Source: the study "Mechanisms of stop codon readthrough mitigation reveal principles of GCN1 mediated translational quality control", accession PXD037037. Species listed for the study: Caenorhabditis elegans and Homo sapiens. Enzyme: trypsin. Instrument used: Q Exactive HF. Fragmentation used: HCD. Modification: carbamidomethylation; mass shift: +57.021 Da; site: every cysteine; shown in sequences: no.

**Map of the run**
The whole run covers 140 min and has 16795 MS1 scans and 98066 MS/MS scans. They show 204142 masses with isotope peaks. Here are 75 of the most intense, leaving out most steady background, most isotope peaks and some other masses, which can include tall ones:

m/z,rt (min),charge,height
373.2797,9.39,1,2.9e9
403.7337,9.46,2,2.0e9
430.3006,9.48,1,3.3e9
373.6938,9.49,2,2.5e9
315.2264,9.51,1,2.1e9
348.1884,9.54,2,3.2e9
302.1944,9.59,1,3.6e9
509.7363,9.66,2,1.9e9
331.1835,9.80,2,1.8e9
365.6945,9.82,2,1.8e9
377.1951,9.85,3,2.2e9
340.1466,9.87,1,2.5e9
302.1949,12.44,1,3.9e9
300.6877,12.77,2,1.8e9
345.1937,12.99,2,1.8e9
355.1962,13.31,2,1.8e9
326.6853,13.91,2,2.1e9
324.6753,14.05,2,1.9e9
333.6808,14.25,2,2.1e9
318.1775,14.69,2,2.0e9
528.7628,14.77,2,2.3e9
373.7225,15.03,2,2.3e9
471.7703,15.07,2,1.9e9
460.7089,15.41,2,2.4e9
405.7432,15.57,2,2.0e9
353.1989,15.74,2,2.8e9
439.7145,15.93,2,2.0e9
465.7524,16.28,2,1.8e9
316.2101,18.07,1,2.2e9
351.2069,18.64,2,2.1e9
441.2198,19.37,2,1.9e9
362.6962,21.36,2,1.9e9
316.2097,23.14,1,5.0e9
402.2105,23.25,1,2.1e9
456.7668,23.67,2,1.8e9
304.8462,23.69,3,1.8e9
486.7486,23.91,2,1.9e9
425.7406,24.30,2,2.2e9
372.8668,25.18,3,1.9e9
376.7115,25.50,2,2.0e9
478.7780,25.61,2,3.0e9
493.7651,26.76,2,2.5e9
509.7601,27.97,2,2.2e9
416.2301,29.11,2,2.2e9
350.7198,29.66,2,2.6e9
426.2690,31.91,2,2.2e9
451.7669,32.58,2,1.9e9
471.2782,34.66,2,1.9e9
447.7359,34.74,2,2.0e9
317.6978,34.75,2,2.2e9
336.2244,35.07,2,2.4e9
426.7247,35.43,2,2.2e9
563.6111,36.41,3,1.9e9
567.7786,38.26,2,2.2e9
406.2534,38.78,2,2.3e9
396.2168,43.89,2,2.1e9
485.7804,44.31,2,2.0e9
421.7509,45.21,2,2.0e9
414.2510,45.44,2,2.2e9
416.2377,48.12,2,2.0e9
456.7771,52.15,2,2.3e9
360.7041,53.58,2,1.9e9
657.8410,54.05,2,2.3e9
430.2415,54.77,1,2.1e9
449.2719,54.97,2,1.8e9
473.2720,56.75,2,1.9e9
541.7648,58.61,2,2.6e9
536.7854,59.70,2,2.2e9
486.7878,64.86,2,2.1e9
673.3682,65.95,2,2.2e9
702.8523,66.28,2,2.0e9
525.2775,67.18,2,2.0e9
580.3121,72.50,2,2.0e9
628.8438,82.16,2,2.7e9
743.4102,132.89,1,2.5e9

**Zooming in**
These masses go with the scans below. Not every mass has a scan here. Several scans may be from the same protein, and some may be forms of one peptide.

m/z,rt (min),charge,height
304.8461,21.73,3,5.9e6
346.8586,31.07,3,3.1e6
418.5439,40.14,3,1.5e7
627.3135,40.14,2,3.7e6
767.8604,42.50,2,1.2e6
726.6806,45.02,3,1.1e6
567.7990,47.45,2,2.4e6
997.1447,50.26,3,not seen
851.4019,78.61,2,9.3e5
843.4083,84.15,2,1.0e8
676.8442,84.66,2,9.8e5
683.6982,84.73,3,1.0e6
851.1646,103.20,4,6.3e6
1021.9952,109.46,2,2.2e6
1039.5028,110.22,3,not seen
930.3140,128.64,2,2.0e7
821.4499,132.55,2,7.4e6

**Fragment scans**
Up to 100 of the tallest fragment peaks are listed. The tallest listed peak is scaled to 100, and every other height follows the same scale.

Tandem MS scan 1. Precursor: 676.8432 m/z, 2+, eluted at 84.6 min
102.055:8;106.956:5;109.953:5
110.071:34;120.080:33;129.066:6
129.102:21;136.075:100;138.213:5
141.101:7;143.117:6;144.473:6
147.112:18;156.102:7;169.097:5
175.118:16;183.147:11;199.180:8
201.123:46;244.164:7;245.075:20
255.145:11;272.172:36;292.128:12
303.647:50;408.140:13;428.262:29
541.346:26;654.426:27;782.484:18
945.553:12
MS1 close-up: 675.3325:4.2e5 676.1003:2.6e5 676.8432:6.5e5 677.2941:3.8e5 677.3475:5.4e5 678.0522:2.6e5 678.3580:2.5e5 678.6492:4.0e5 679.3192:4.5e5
Peptide call: EDYYQILGVPR 99%
Peaks accounted for:
| m/z | ion |
|---|---|
| 102.055 | a1 |
| 136.075 | imm(Y) |
| 175.118 | y1 |
| 245.075 | b2 |
| 255.145 | y2-NH3 |
| 272.172 | y2 |
| 292.128 | internal-YQ |
| 408.140 | b3 |
| 428.262 | y4 |
| 541.346 | y5 |
| 654.426 | y6 |
| 782.484 | y7 |
| 945.553 | y8 |

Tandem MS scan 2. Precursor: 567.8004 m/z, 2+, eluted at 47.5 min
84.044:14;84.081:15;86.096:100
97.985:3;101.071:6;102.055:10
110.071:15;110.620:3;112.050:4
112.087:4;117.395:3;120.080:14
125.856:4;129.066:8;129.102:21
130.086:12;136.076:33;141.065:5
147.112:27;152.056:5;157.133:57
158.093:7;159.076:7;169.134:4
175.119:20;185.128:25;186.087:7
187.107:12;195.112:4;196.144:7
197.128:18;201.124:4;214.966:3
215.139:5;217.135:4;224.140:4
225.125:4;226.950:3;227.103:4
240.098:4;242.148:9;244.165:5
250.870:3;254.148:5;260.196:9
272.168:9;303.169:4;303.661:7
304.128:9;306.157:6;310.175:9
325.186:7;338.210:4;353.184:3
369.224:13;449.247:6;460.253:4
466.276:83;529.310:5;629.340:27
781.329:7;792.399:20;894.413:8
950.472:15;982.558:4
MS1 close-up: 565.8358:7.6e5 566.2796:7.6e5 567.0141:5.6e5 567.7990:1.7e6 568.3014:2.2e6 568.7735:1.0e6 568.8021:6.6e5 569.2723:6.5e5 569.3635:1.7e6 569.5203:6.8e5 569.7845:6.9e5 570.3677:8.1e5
Peptide call: ALGTYYPPPR 99%
Peaks accounted for:
| m/z | ion |
|---|---|
| 86.096 | imm(L/I) |
| 112.087 | imm(R-NH3) |
| 136.076 | imm(Y) |
| 141.065 | internal-GT-H2O |
| 157.133 | a2 |
| 158.093 | y1-NH3 |
| 159.076 | internal-GT |
| 175.119 | y1 |
| 185.128 | b2 |
| 195.112 | internal-PP |
| 224.140 | b3-H2O |
| 242.148 | b3 |
| 272.168 | y2 |
| 325.186 | b4-H2O |
| 369.224 | y3 |
| 449.247 | y4-NH3 |
| 466.276 | y4 |
| 629.340 | y5 |
| 792.399 | y6 |
| 950.472 | y8 |

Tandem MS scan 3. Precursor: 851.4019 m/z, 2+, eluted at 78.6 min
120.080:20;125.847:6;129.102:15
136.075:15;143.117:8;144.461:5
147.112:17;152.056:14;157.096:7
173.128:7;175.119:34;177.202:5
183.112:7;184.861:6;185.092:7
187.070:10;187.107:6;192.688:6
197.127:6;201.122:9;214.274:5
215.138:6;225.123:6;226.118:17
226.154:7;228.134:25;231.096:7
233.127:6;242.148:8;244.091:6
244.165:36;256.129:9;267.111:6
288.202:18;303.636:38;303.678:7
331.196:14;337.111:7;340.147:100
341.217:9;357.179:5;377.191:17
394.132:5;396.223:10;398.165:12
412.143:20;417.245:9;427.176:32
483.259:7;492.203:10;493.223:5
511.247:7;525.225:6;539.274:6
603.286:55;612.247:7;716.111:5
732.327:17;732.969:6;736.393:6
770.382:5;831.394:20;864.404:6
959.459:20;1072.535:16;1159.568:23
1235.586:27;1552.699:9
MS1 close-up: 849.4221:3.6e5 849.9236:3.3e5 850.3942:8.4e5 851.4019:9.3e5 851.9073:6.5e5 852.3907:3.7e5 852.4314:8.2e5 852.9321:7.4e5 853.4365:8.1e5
Peptide call: EGEGGLSLQVEPEW[+15.9949]R 75%
Peaks accounted for:
| m/z | ion |
|---|---|
| 175.119 | y1 |
| 187.070 | b2 |
| 228.134 | internal-GGL |
| 244.091 | internal-GEG |
| 341.217 | internal-LQV |
| 377.191 | y2 |
| 412.143 | b5-H2O |
| 525.225 | b6-H2O |
| 603.286 | y4 |
| 732.327 | y5 |
| 831.394 | y6 |
| 959.459 | y7 |
| 1072.535 | y8 |
| 1159.568 | y9 |

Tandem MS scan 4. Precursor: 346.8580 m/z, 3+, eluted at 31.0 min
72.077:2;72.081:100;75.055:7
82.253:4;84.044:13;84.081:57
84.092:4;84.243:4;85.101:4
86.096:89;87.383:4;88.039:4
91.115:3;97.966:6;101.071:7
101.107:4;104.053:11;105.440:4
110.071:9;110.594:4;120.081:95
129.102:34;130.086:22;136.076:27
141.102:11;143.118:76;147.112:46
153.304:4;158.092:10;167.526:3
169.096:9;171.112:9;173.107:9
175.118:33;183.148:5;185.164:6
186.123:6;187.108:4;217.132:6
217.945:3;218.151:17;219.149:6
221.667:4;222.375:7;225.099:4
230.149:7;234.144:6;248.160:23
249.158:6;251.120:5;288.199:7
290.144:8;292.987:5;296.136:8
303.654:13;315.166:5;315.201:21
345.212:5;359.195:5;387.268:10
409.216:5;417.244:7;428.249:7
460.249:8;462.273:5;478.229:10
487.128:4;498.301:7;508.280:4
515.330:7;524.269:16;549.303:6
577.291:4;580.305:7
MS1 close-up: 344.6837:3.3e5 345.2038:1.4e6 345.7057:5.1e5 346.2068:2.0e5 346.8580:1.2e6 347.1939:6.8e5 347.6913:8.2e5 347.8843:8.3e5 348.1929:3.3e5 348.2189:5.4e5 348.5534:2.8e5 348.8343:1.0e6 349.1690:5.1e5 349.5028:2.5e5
Peptide call: KGEYVFPAK 99%
Peaks accounted for:
| m/z | ion |
|---|---|
| 72.081 | imm(V) |
| 84.044 | imm(E-H2O) |
| 84.081 | imm(K-NH3) |
| 101.107 | a1 |
| 120.081 | imm(F) |
| 129.102 | y1-H2O |
| 130.086 | y1-NH3 |
| 136.076 | imm(Y) |
| 147.112 | y1 |
| 169.096 | b2-NH3 |
| 186.123 | b2 |
| 218.151 | y2 |
| 315.166 | b3 |
| 315.201 | y3 |
| 462.273 | y4 |
| 478.229 | b4 |
| 549.303 | a5 |
| 577.291 | b5 |

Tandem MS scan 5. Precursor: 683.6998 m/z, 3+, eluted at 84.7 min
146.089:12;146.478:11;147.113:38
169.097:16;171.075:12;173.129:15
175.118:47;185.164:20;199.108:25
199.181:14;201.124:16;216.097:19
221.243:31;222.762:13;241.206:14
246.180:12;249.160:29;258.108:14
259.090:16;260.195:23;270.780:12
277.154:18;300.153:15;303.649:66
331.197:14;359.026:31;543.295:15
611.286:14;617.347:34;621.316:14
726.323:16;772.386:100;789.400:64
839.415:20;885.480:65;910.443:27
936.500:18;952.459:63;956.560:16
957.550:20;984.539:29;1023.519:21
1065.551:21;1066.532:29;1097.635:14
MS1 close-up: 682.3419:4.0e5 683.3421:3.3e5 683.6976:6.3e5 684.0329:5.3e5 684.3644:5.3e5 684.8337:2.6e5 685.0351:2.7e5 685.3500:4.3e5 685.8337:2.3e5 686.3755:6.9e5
Peptide call: RSLGETQLVLYGDVEELK 99%
Peaks accounted for:
| m/z | ion |
|---|---|
| 147.113 | y1 |
| 173.129 | internal-SL-CO |
| 201.124 | internal-SL |
| 249.160 | internal-LY-CO |
| 259.090 | internal-EE |
| 260.195 | y2 |
| 277.154 | internal-LY |
| 300.153 | internal-LGE |
| 543.295 | b5 |
| 617.347 | y5 |
| 772.386 | b7 |
| 789.400 | y7 |
| 885.480 | b8 |
| 952.459 | y8 |
| 984.539 | b9 |
| 1065.551 | y9 |
| 1097.635 | b10 |

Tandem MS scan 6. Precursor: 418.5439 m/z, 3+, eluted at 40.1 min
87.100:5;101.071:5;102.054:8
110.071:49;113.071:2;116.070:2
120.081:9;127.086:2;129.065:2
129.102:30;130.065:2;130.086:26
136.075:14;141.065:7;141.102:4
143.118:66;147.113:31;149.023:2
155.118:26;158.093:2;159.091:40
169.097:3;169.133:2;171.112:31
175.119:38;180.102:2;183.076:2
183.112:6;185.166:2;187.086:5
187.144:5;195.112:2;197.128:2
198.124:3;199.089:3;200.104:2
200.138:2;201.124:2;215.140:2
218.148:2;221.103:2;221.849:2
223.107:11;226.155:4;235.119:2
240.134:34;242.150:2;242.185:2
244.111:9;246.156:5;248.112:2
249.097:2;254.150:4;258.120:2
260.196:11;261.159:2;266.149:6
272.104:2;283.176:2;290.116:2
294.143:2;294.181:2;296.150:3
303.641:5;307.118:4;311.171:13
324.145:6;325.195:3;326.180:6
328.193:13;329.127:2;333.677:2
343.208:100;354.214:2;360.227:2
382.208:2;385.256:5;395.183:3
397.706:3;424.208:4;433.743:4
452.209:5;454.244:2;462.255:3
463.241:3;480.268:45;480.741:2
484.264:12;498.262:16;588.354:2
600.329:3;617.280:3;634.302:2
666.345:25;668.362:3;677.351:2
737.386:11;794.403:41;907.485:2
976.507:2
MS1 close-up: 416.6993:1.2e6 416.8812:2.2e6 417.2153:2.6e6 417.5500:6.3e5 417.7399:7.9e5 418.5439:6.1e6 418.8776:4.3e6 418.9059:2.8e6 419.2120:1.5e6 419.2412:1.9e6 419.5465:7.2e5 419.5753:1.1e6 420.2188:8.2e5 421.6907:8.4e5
Peptide call: MSAGLGFSLEGGK 90%
Peaks accounted for:
| m/z | ion |
|---|---|
| 102.054 | imm(E) |
| 120.081 | imm(F) |
| 129.102 | y1-H2O |
| 130.086 | y1-NH3 |
| 147.113 | y1 |
| 187.086 | y4-NH3(2+) |
| 261.159 | y3 |
| 272.104 | b3-H2O |
| 290.116 | b3 |
| 329.127 | b4-H2O |
| 397.706 | y8(2+) |
| 454.244 | y9(2+) |
| 737.386 | y7 |
| 794.403 | y8 |
| 907.485 | y9 |

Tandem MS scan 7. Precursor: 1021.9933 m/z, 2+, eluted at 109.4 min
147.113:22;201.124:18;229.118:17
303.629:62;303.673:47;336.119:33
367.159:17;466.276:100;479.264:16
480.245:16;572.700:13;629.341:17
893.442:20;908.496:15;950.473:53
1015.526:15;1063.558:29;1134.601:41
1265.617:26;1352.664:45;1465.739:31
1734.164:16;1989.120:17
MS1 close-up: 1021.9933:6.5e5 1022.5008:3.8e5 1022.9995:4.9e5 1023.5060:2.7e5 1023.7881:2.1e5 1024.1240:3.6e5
Against scan 2, this peptide measures about 908.39 Da heavier. Recurring here: that scan's y4, y5 and y8.
Peptide call: GYDLELSMALGTYYPPPR 99%
Peaks accounted for:
| m/z | ion |
|---|---|
| 201.124 | internal-LS |
| 229.118 | internal-DL |
| 336.119 | b3 |
| 466.276 | y4 |
| 629.341 | y5 |
| 893.442 | y7 |
| 950.473 | y8 |
| 1063.558 | y9 |
| 1134.601 | y10 |
| 1352.664 | y12 |
| 1465.739 | y13 |

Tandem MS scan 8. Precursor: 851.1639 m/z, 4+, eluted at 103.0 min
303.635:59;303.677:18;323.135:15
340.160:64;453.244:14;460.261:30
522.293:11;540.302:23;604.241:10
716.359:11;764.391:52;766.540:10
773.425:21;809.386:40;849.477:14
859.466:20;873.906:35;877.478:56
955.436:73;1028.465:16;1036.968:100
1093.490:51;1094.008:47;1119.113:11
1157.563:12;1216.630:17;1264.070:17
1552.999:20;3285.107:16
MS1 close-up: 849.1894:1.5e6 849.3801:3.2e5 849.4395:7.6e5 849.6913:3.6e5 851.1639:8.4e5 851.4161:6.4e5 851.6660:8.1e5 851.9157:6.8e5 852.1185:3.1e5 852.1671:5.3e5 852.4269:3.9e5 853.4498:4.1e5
Peptide call: SHPTILDIPNQLYYEGELQACADVVDRER 90%
Peaks accounted for:
| m/z | ion |
|---|---|
| 340.160 | internal-PNQ |
| 453.244 | internal-IPNQ |
| 460.261 | y3 |
| 540.302 | internal-PTILD |
| 716.359 | y12(2+) |
| 764.391 | b7 |
| 773.425 | y6 |
| 809.386 | y14(2+) |
| 849.477 | a8 |
| 859.466 | b8-H2O |
| 873.906 | y15(2+) |
| 877.478 | b8 |
| 955.436 | y16(2+) |
| 1028.465 | y17-NH3(2+) |
| 1036.968 | y17(2+) |
| 1216.630 | b11 |

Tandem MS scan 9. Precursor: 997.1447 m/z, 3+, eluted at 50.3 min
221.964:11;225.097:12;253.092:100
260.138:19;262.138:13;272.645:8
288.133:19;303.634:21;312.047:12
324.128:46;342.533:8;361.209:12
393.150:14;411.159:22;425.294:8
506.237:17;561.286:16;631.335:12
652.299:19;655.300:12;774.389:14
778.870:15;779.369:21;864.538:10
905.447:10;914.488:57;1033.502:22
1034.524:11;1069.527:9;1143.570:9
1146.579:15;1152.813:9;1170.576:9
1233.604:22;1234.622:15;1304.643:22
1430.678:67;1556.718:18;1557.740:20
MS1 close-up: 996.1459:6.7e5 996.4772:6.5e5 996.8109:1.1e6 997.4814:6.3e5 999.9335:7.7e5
Peptide call: GYAFAEYLDPTLTDQAIAGLN[+0.9840]GM[+15.9949]QLGDK 30%; or GYAFAEYLDPTLTDQAIAGLNGM[+15.9949]Q[+0.9840]LGDK 25%
The site of the modification is ambiguous.
Fragments explained for the leading candidate:
| m/z | ion |
|---|---|
| 262.138 | y2 |
| 1233.604 | y12 |
| 1304.643 | y13 |
| 1557.740 | b14 |

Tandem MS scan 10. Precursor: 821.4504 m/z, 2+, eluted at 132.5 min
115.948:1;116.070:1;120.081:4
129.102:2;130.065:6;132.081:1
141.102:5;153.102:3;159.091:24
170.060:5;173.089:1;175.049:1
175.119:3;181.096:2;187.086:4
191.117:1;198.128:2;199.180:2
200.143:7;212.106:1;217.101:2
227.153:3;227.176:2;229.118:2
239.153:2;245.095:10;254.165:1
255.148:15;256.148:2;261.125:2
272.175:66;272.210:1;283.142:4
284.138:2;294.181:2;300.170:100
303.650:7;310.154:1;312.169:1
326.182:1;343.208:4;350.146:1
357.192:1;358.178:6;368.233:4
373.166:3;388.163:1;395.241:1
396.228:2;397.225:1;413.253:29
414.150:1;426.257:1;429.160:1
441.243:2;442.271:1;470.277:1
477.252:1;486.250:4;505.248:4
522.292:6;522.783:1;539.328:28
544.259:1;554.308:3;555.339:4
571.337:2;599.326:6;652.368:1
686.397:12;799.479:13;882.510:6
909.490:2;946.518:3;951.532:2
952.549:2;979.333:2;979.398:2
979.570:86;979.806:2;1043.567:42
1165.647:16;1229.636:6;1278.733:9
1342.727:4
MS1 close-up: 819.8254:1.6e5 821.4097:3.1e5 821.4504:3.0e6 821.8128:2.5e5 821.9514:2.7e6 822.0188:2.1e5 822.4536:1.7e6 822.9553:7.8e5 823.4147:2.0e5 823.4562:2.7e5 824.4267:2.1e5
Peptide call: WLLWPM[+15.9949]LFPVAPR 99%
Peaks accounted for:
| m/z | ion |
|---|---|
| 120.081 | imm(F) |
| 159.091 | imm(W) |
| 175.119 | y1 |
| 199.180 | internal-LL-CO |
| 217.101 | internal-PM[+15.9949]-CO |
| 227.176 | internal-LL |
| 245.095 | internal-PM[+15.9949] |
| 255.148 | y2-NH3 |
| 261.125 | internal-M[+15.9949]L |
| 272.175 | y2 |
| 284.138 | internal-WP |
| 300.170 | b2 |
| 326.182 | y3-NH3 |
| 343.208 | y3 |
| 358.178 | internal-PM[+15.9949]L |
| 395.241 | b3-H2O |
| 397.225 | internal-LWP |
| 413.253 | b3 |
| 442.271 | y4 |
| 505.248 | internal-PM[+15.9949]LF |
| 522.292 | y9(2+) |
| 539.328 | y5 |
| 544.259 | internal-LWPM[+15.9949] |
| 571.337 | a4 |
| 599.326 | b4 |
| 686.397 | y6 |
| 799.479 | y7 |
| 946.518 | y8 |
| 979.570 | y9-CH4SO |
| 1043.567 | y9 |
| 1165.647 | y10-CH4SO |
| 1229.636 | y10 |
| 1278.733 | y11-CH4SO |
| 1342.727 | y11 |

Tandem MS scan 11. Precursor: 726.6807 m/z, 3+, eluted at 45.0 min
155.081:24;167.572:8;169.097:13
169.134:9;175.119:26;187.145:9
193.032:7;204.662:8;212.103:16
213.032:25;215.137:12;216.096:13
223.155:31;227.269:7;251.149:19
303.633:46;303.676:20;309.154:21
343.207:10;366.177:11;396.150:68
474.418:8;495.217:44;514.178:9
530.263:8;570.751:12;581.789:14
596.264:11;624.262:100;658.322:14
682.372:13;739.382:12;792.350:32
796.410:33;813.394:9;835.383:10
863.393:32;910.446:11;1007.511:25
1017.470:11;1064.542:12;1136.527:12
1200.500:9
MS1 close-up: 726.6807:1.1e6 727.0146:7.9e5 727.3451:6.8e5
Peptide call: [+42.0106]-SEHVEPAAPGPGPNGGGGGPAPAR 99%
Peaks accounted for:
| m/z | ion |
|---|---|
| 155.081 | internal-PG |
| 169.097 | internal-PA |
| 175.119 | y1 |
| 212.103 | internal-PN |
| 303.633 | b5-H2O(2+) |
| 309.154 | internal-PGPG |
| 343.207 | y3 |
| 366.177 | internal-EHV |
| 396.150 | b3 |
| 495.217 | b4 |
| 596.264 | a5 |
| 624.262 | b5 |
| 658.322 | y16(2+) |
| 682.372 | y8 |
| 739.382 | y9 |
| 792.350 | b7 |
| 796.410 | y10 |
| 863.393 | b8 |
| 910.446 | y11 |
| 1007.511 | y12 |
| 1017.470 | b10 |
| 1064.542 | y13 |

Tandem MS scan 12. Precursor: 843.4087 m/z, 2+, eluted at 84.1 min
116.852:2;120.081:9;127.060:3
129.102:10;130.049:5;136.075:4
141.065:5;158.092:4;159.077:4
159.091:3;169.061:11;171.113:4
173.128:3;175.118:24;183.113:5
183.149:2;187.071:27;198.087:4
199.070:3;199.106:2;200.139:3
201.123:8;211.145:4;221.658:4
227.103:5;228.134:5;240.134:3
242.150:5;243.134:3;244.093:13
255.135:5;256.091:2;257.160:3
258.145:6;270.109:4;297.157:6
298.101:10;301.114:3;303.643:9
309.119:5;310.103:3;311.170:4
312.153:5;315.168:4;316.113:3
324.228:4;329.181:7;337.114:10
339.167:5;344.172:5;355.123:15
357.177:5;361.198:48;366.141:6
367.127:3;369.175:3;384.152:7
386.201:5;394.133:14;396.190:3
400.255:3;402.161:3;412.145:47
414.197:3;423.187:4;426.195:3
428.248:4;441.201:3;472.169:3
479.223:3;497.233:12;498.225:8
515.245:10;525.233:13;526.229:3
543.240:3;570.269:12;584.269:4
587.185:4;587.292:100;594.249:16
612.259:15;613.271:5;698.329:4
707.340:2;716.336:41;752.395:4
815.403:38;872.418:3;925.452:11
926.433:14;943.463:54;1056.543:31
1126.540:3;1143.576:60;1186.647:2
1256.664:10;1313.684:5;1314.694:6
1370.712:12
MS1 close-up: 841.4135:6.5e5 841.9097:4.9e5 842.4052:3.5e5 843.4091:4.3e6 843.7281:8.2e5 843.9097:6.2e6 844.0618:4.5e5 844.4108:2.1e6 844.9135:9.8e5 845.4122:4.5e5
Peptide call: EGEGGLSLQVEPEWR 99%
Peaks accounted for:
| m/z | ion |
|---|---|
| 158.092 | y1-NH3 |
| 159.077 | a2 |
| 159.091 | imm(W) |
| 169.061 | b2-H2O |
| 171.113 | internal-GL |
| 173.128 | internal-LS-CO |
| 175.118 | y1 |
| 183.113 | internal-LS-H2O |
| 187.071 | b2 |
| 199.106 | internal-EP-CO |
| 200.139 | internal-QV-CO |
| 201.123 | internal-LS |
| 227.103 | internal-EP |
| 228.134 | internal-QV |
| 240.134 | internal-GLS-H2O |
| 242.150 | internal-LQ |
| 244.093 | internal-GEG |
| 258.145 | internal-GLS |
| 298.101 | b3-H2O |
| 301.114 | internal-GEGG |
| 311.170 | internal-SLQ-H2O |
| 315.168 | internal-GGLS |
| 316.113 | b3 |
| 329.181 | internal-SLQ |
| 339.167 | internal-QVE-H2O |
| 344.172 | y2-NH3 |
| 355.123 | b4-H2O |
| 357.177 | internal-QVE |
| 361.198 | y2 |
| 412.145 | b5-H2O |
| 428.248 | internal-SLQV |
| 515.245 | a6 |
| 525.233 | b6-H2O |
| 543.240 | b6 |
| 570.269 | y4-NH3 |
| 587.292 | y4 |
| 612.259 | b7-H2O |
| 698.329 | y5-H2O |
| 716.336 | y5 |
| 815.403 | y6 |
| 925.452 | y7-H2O |
| 926.433 | y7-NH3 |
| 943.463 | y7 |
| 1056.543 | y8 |
| 1143.576 | y9 |
| 1256.664 | y10 |
| 1313.684 | y11 |
| 1314.694 | y11 iso1 |
| 1370.712 | y12 |

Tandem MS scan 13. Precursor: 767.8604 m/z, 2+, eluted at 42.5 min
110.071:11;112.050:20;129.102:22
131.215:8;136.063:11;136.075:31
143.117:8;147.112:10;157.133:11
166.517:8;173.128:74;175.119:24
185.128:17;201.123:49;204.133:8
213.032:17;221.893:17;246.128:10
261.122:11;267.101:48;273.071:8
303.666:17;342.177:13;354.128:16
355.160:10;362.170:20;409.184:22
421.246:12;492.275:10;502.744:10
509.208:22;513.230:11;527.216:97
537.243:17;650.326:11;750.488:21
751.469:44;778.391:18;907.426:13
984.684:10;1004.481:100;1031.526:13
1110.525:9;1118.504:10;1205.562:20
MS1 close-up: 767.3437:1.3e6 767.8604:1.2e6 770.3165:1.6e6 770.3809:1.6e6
Peptide call: SLESNPEQLQAM[+31.9898]R 90%
Peaks accounted for:
| m/z | ion |
|---|---|
| 173.128 | a2 |
| 175.119 | y1 |
| 201.123 | b2 |
| 355.160 | internal-PEQ |
| 409.184 | y3 |
| 502.744 | y8(2+) |
| 513.230 | b5-H2O |
| 537.243 | y4 |
| 650.326 | y5 |
| 778.391 | y6 |
| 907.426 | y7 |
| 1004.481 | y8 |
| 1118.504 | y9 |
| 1205.562 | y10 |

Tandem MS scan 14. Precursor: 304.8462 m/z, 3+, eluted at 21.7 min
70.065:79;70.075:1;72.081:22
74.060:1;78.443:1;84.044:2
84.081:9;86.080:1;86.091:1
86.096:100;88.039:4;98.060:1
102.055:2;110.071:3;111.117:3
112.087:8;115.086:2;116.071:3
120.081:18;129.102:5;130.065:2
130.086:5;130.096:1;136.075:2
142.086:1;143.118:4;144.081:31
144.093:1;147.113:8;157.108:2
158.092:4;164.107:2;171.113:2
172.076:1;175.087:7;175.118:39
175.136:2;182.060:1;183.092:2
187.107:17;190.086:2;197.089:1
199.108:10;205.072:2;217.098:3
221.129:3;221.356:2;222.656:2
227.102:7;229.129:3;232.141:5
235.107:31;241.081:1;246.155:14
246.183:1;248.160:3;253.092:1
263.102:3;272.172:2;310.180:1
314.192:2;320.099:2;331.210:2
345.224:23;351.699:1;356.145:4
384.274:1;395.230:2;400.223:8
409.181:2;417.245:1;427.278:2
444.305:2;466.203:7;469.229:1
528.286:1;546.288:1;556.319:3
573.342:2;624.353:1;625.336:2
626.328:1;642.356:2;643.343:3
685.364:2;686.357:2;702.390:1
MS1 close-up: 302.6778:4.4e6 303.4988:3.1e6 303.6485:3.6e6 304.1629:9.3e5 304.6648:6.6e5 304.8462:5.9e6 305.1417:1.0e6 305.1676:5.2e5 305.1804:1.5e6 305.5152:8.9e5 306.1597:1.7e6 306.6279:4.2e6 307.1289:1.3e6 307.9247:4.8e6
Peptide call: LPEEIRR 80%; or LPEELRR 15%
Mass alone cannot separate the I and L versions.
Fragments explained for the leading candidate:
| m/z | ion |
|---|---|
| 70.065 | imm(P) |
| 84.044 | imm(E-H2O) |
| 86.096 | imm(L/I) |
| 102.055 | imm(E) |
| 112.087 | imm(R-NH3) |
| 157.108 | y1-H2O |
| 158.092 | y1-NH3 |
| 175.118 | y1 |
| 199.108 | internal-PE-CO |
| 222.656 | y3(2+) |
| 227.102 | internal-PE |
| 314.192 | y2-NH3 |
| 351.699 | y5(2+) |
| 356.145 | internal-PEE |
| 400.223 | y6(2+) |
| 427.278 | y3-NH3 |
| 444.305 | y3 |
| 469.229 | b4 |
| 556.319 | y4-NH3 |
| 573.342 | y4 |
| 685.364 | y5-NH3 |
| 702.390 | y5 |

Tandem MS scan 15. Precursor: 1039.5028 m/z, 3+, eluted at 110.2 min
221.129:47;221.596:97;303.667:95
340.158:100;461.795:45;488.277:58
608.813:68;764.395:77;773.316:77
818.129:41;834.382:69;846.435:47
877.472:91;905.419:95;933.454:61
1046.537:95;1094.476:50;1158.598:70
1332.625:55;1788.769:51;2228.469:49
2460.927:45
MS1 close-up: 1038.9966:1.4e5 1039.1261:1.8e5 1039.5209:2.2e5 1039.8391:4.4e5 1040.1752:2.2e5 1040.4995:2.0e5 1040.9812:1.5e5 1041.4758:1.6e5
Relative to scan 8, the neutral mass is about 285.14 Da lighter. The peaks in common include that scan's b7 and b8. Shifted by that mass: scan 8's y6 to 488.277 (y4 here).
Peptide call: SHPTILDIPNQLYYEGELQACADVVDR 90%
Peaks accounted for:
| m/z | ion |
|---|---|
| 488.277 | y4 |
| 608.813 | b11(2+) |
| 764.395 | b7 |
| 834.382 | y7 |
| 877.472 | b8 |
| 905.419 | y8 |
| 1332.625 | y12 |

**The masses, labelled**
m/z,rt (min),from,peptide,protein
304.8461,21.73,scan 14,LPEEIRR (I or L uncertain),CKAP4 (or a close relative)
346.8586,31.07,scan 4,KGEYVFPAK,MOV10
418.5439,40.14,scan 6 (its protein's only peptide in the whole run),MSAGLGFSLEGGK,IL16 (rests on one peptide)
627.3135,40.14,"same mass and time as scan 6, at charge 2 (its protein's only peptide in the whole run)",MSAGLGFSLEGGK,IL16 (rests on one peptide)
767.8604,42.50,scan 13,SLESNPEQLQAM[+31.9898]R,MOV10
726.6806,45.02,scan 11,[+42.0106]-SEHVEPAAPGPGPNGGGGGPAPAR,TMEM259
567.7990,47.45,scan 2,ALGTYYPPPR,MOV10
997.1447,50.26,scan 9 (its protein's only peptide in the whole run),GYAFAEYLDPTLTDQAIAGLN[+0.9840]GM[+15.9949]QLGDK (only a guess),"uaf-1, if the peptide is right (rests on one peptide)"
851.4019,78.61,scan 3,EGEGGLSLQVEPEW[+15.9949]R (uncertain),"MOV10, if the peptide is right"
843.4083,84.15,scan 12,EGEGGLSLQVEPEWR,MOV10
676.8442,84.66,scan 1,EDYYQILGVPR,DNAJA3
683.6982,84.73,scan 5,RSLGETQLVLYGDVEELK,CKAP4
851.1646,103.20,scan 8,SHPTILDIPNQLYYEGELQACADVVDRER,MOV10
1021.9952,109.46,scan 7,GYDLELSMALGTYYPPPR,MOV10
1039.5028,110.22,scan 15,SHPTILDIPNQLYYEGELQACADVVDR,MOV10
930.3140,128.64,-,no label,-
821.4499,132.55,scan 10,WLLWPM[+15.9949]LFPVAPR,MOV10

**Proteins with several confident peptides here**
- Scans 2, 4, 7, 8, 10, 12, 13 and 15: 8 peptides of Helicase MOV-10 (MOV10, Q9HCE1, Homo sapiens). These scans cover residues 282-299, 467-479, 496-508, 602-610, 734-762 and 986-1000 of its 1003 residues. Scan 3 may belong here too.
- Scans 5 and 14: 2 peptides of Cytoskeleton-associated protein 4 (CKAP4, Q07065, Homo sapiens). These scans cover residues 366-372 and 473-490 of its 602 residues. 1 of the peptides could also come from a close relative.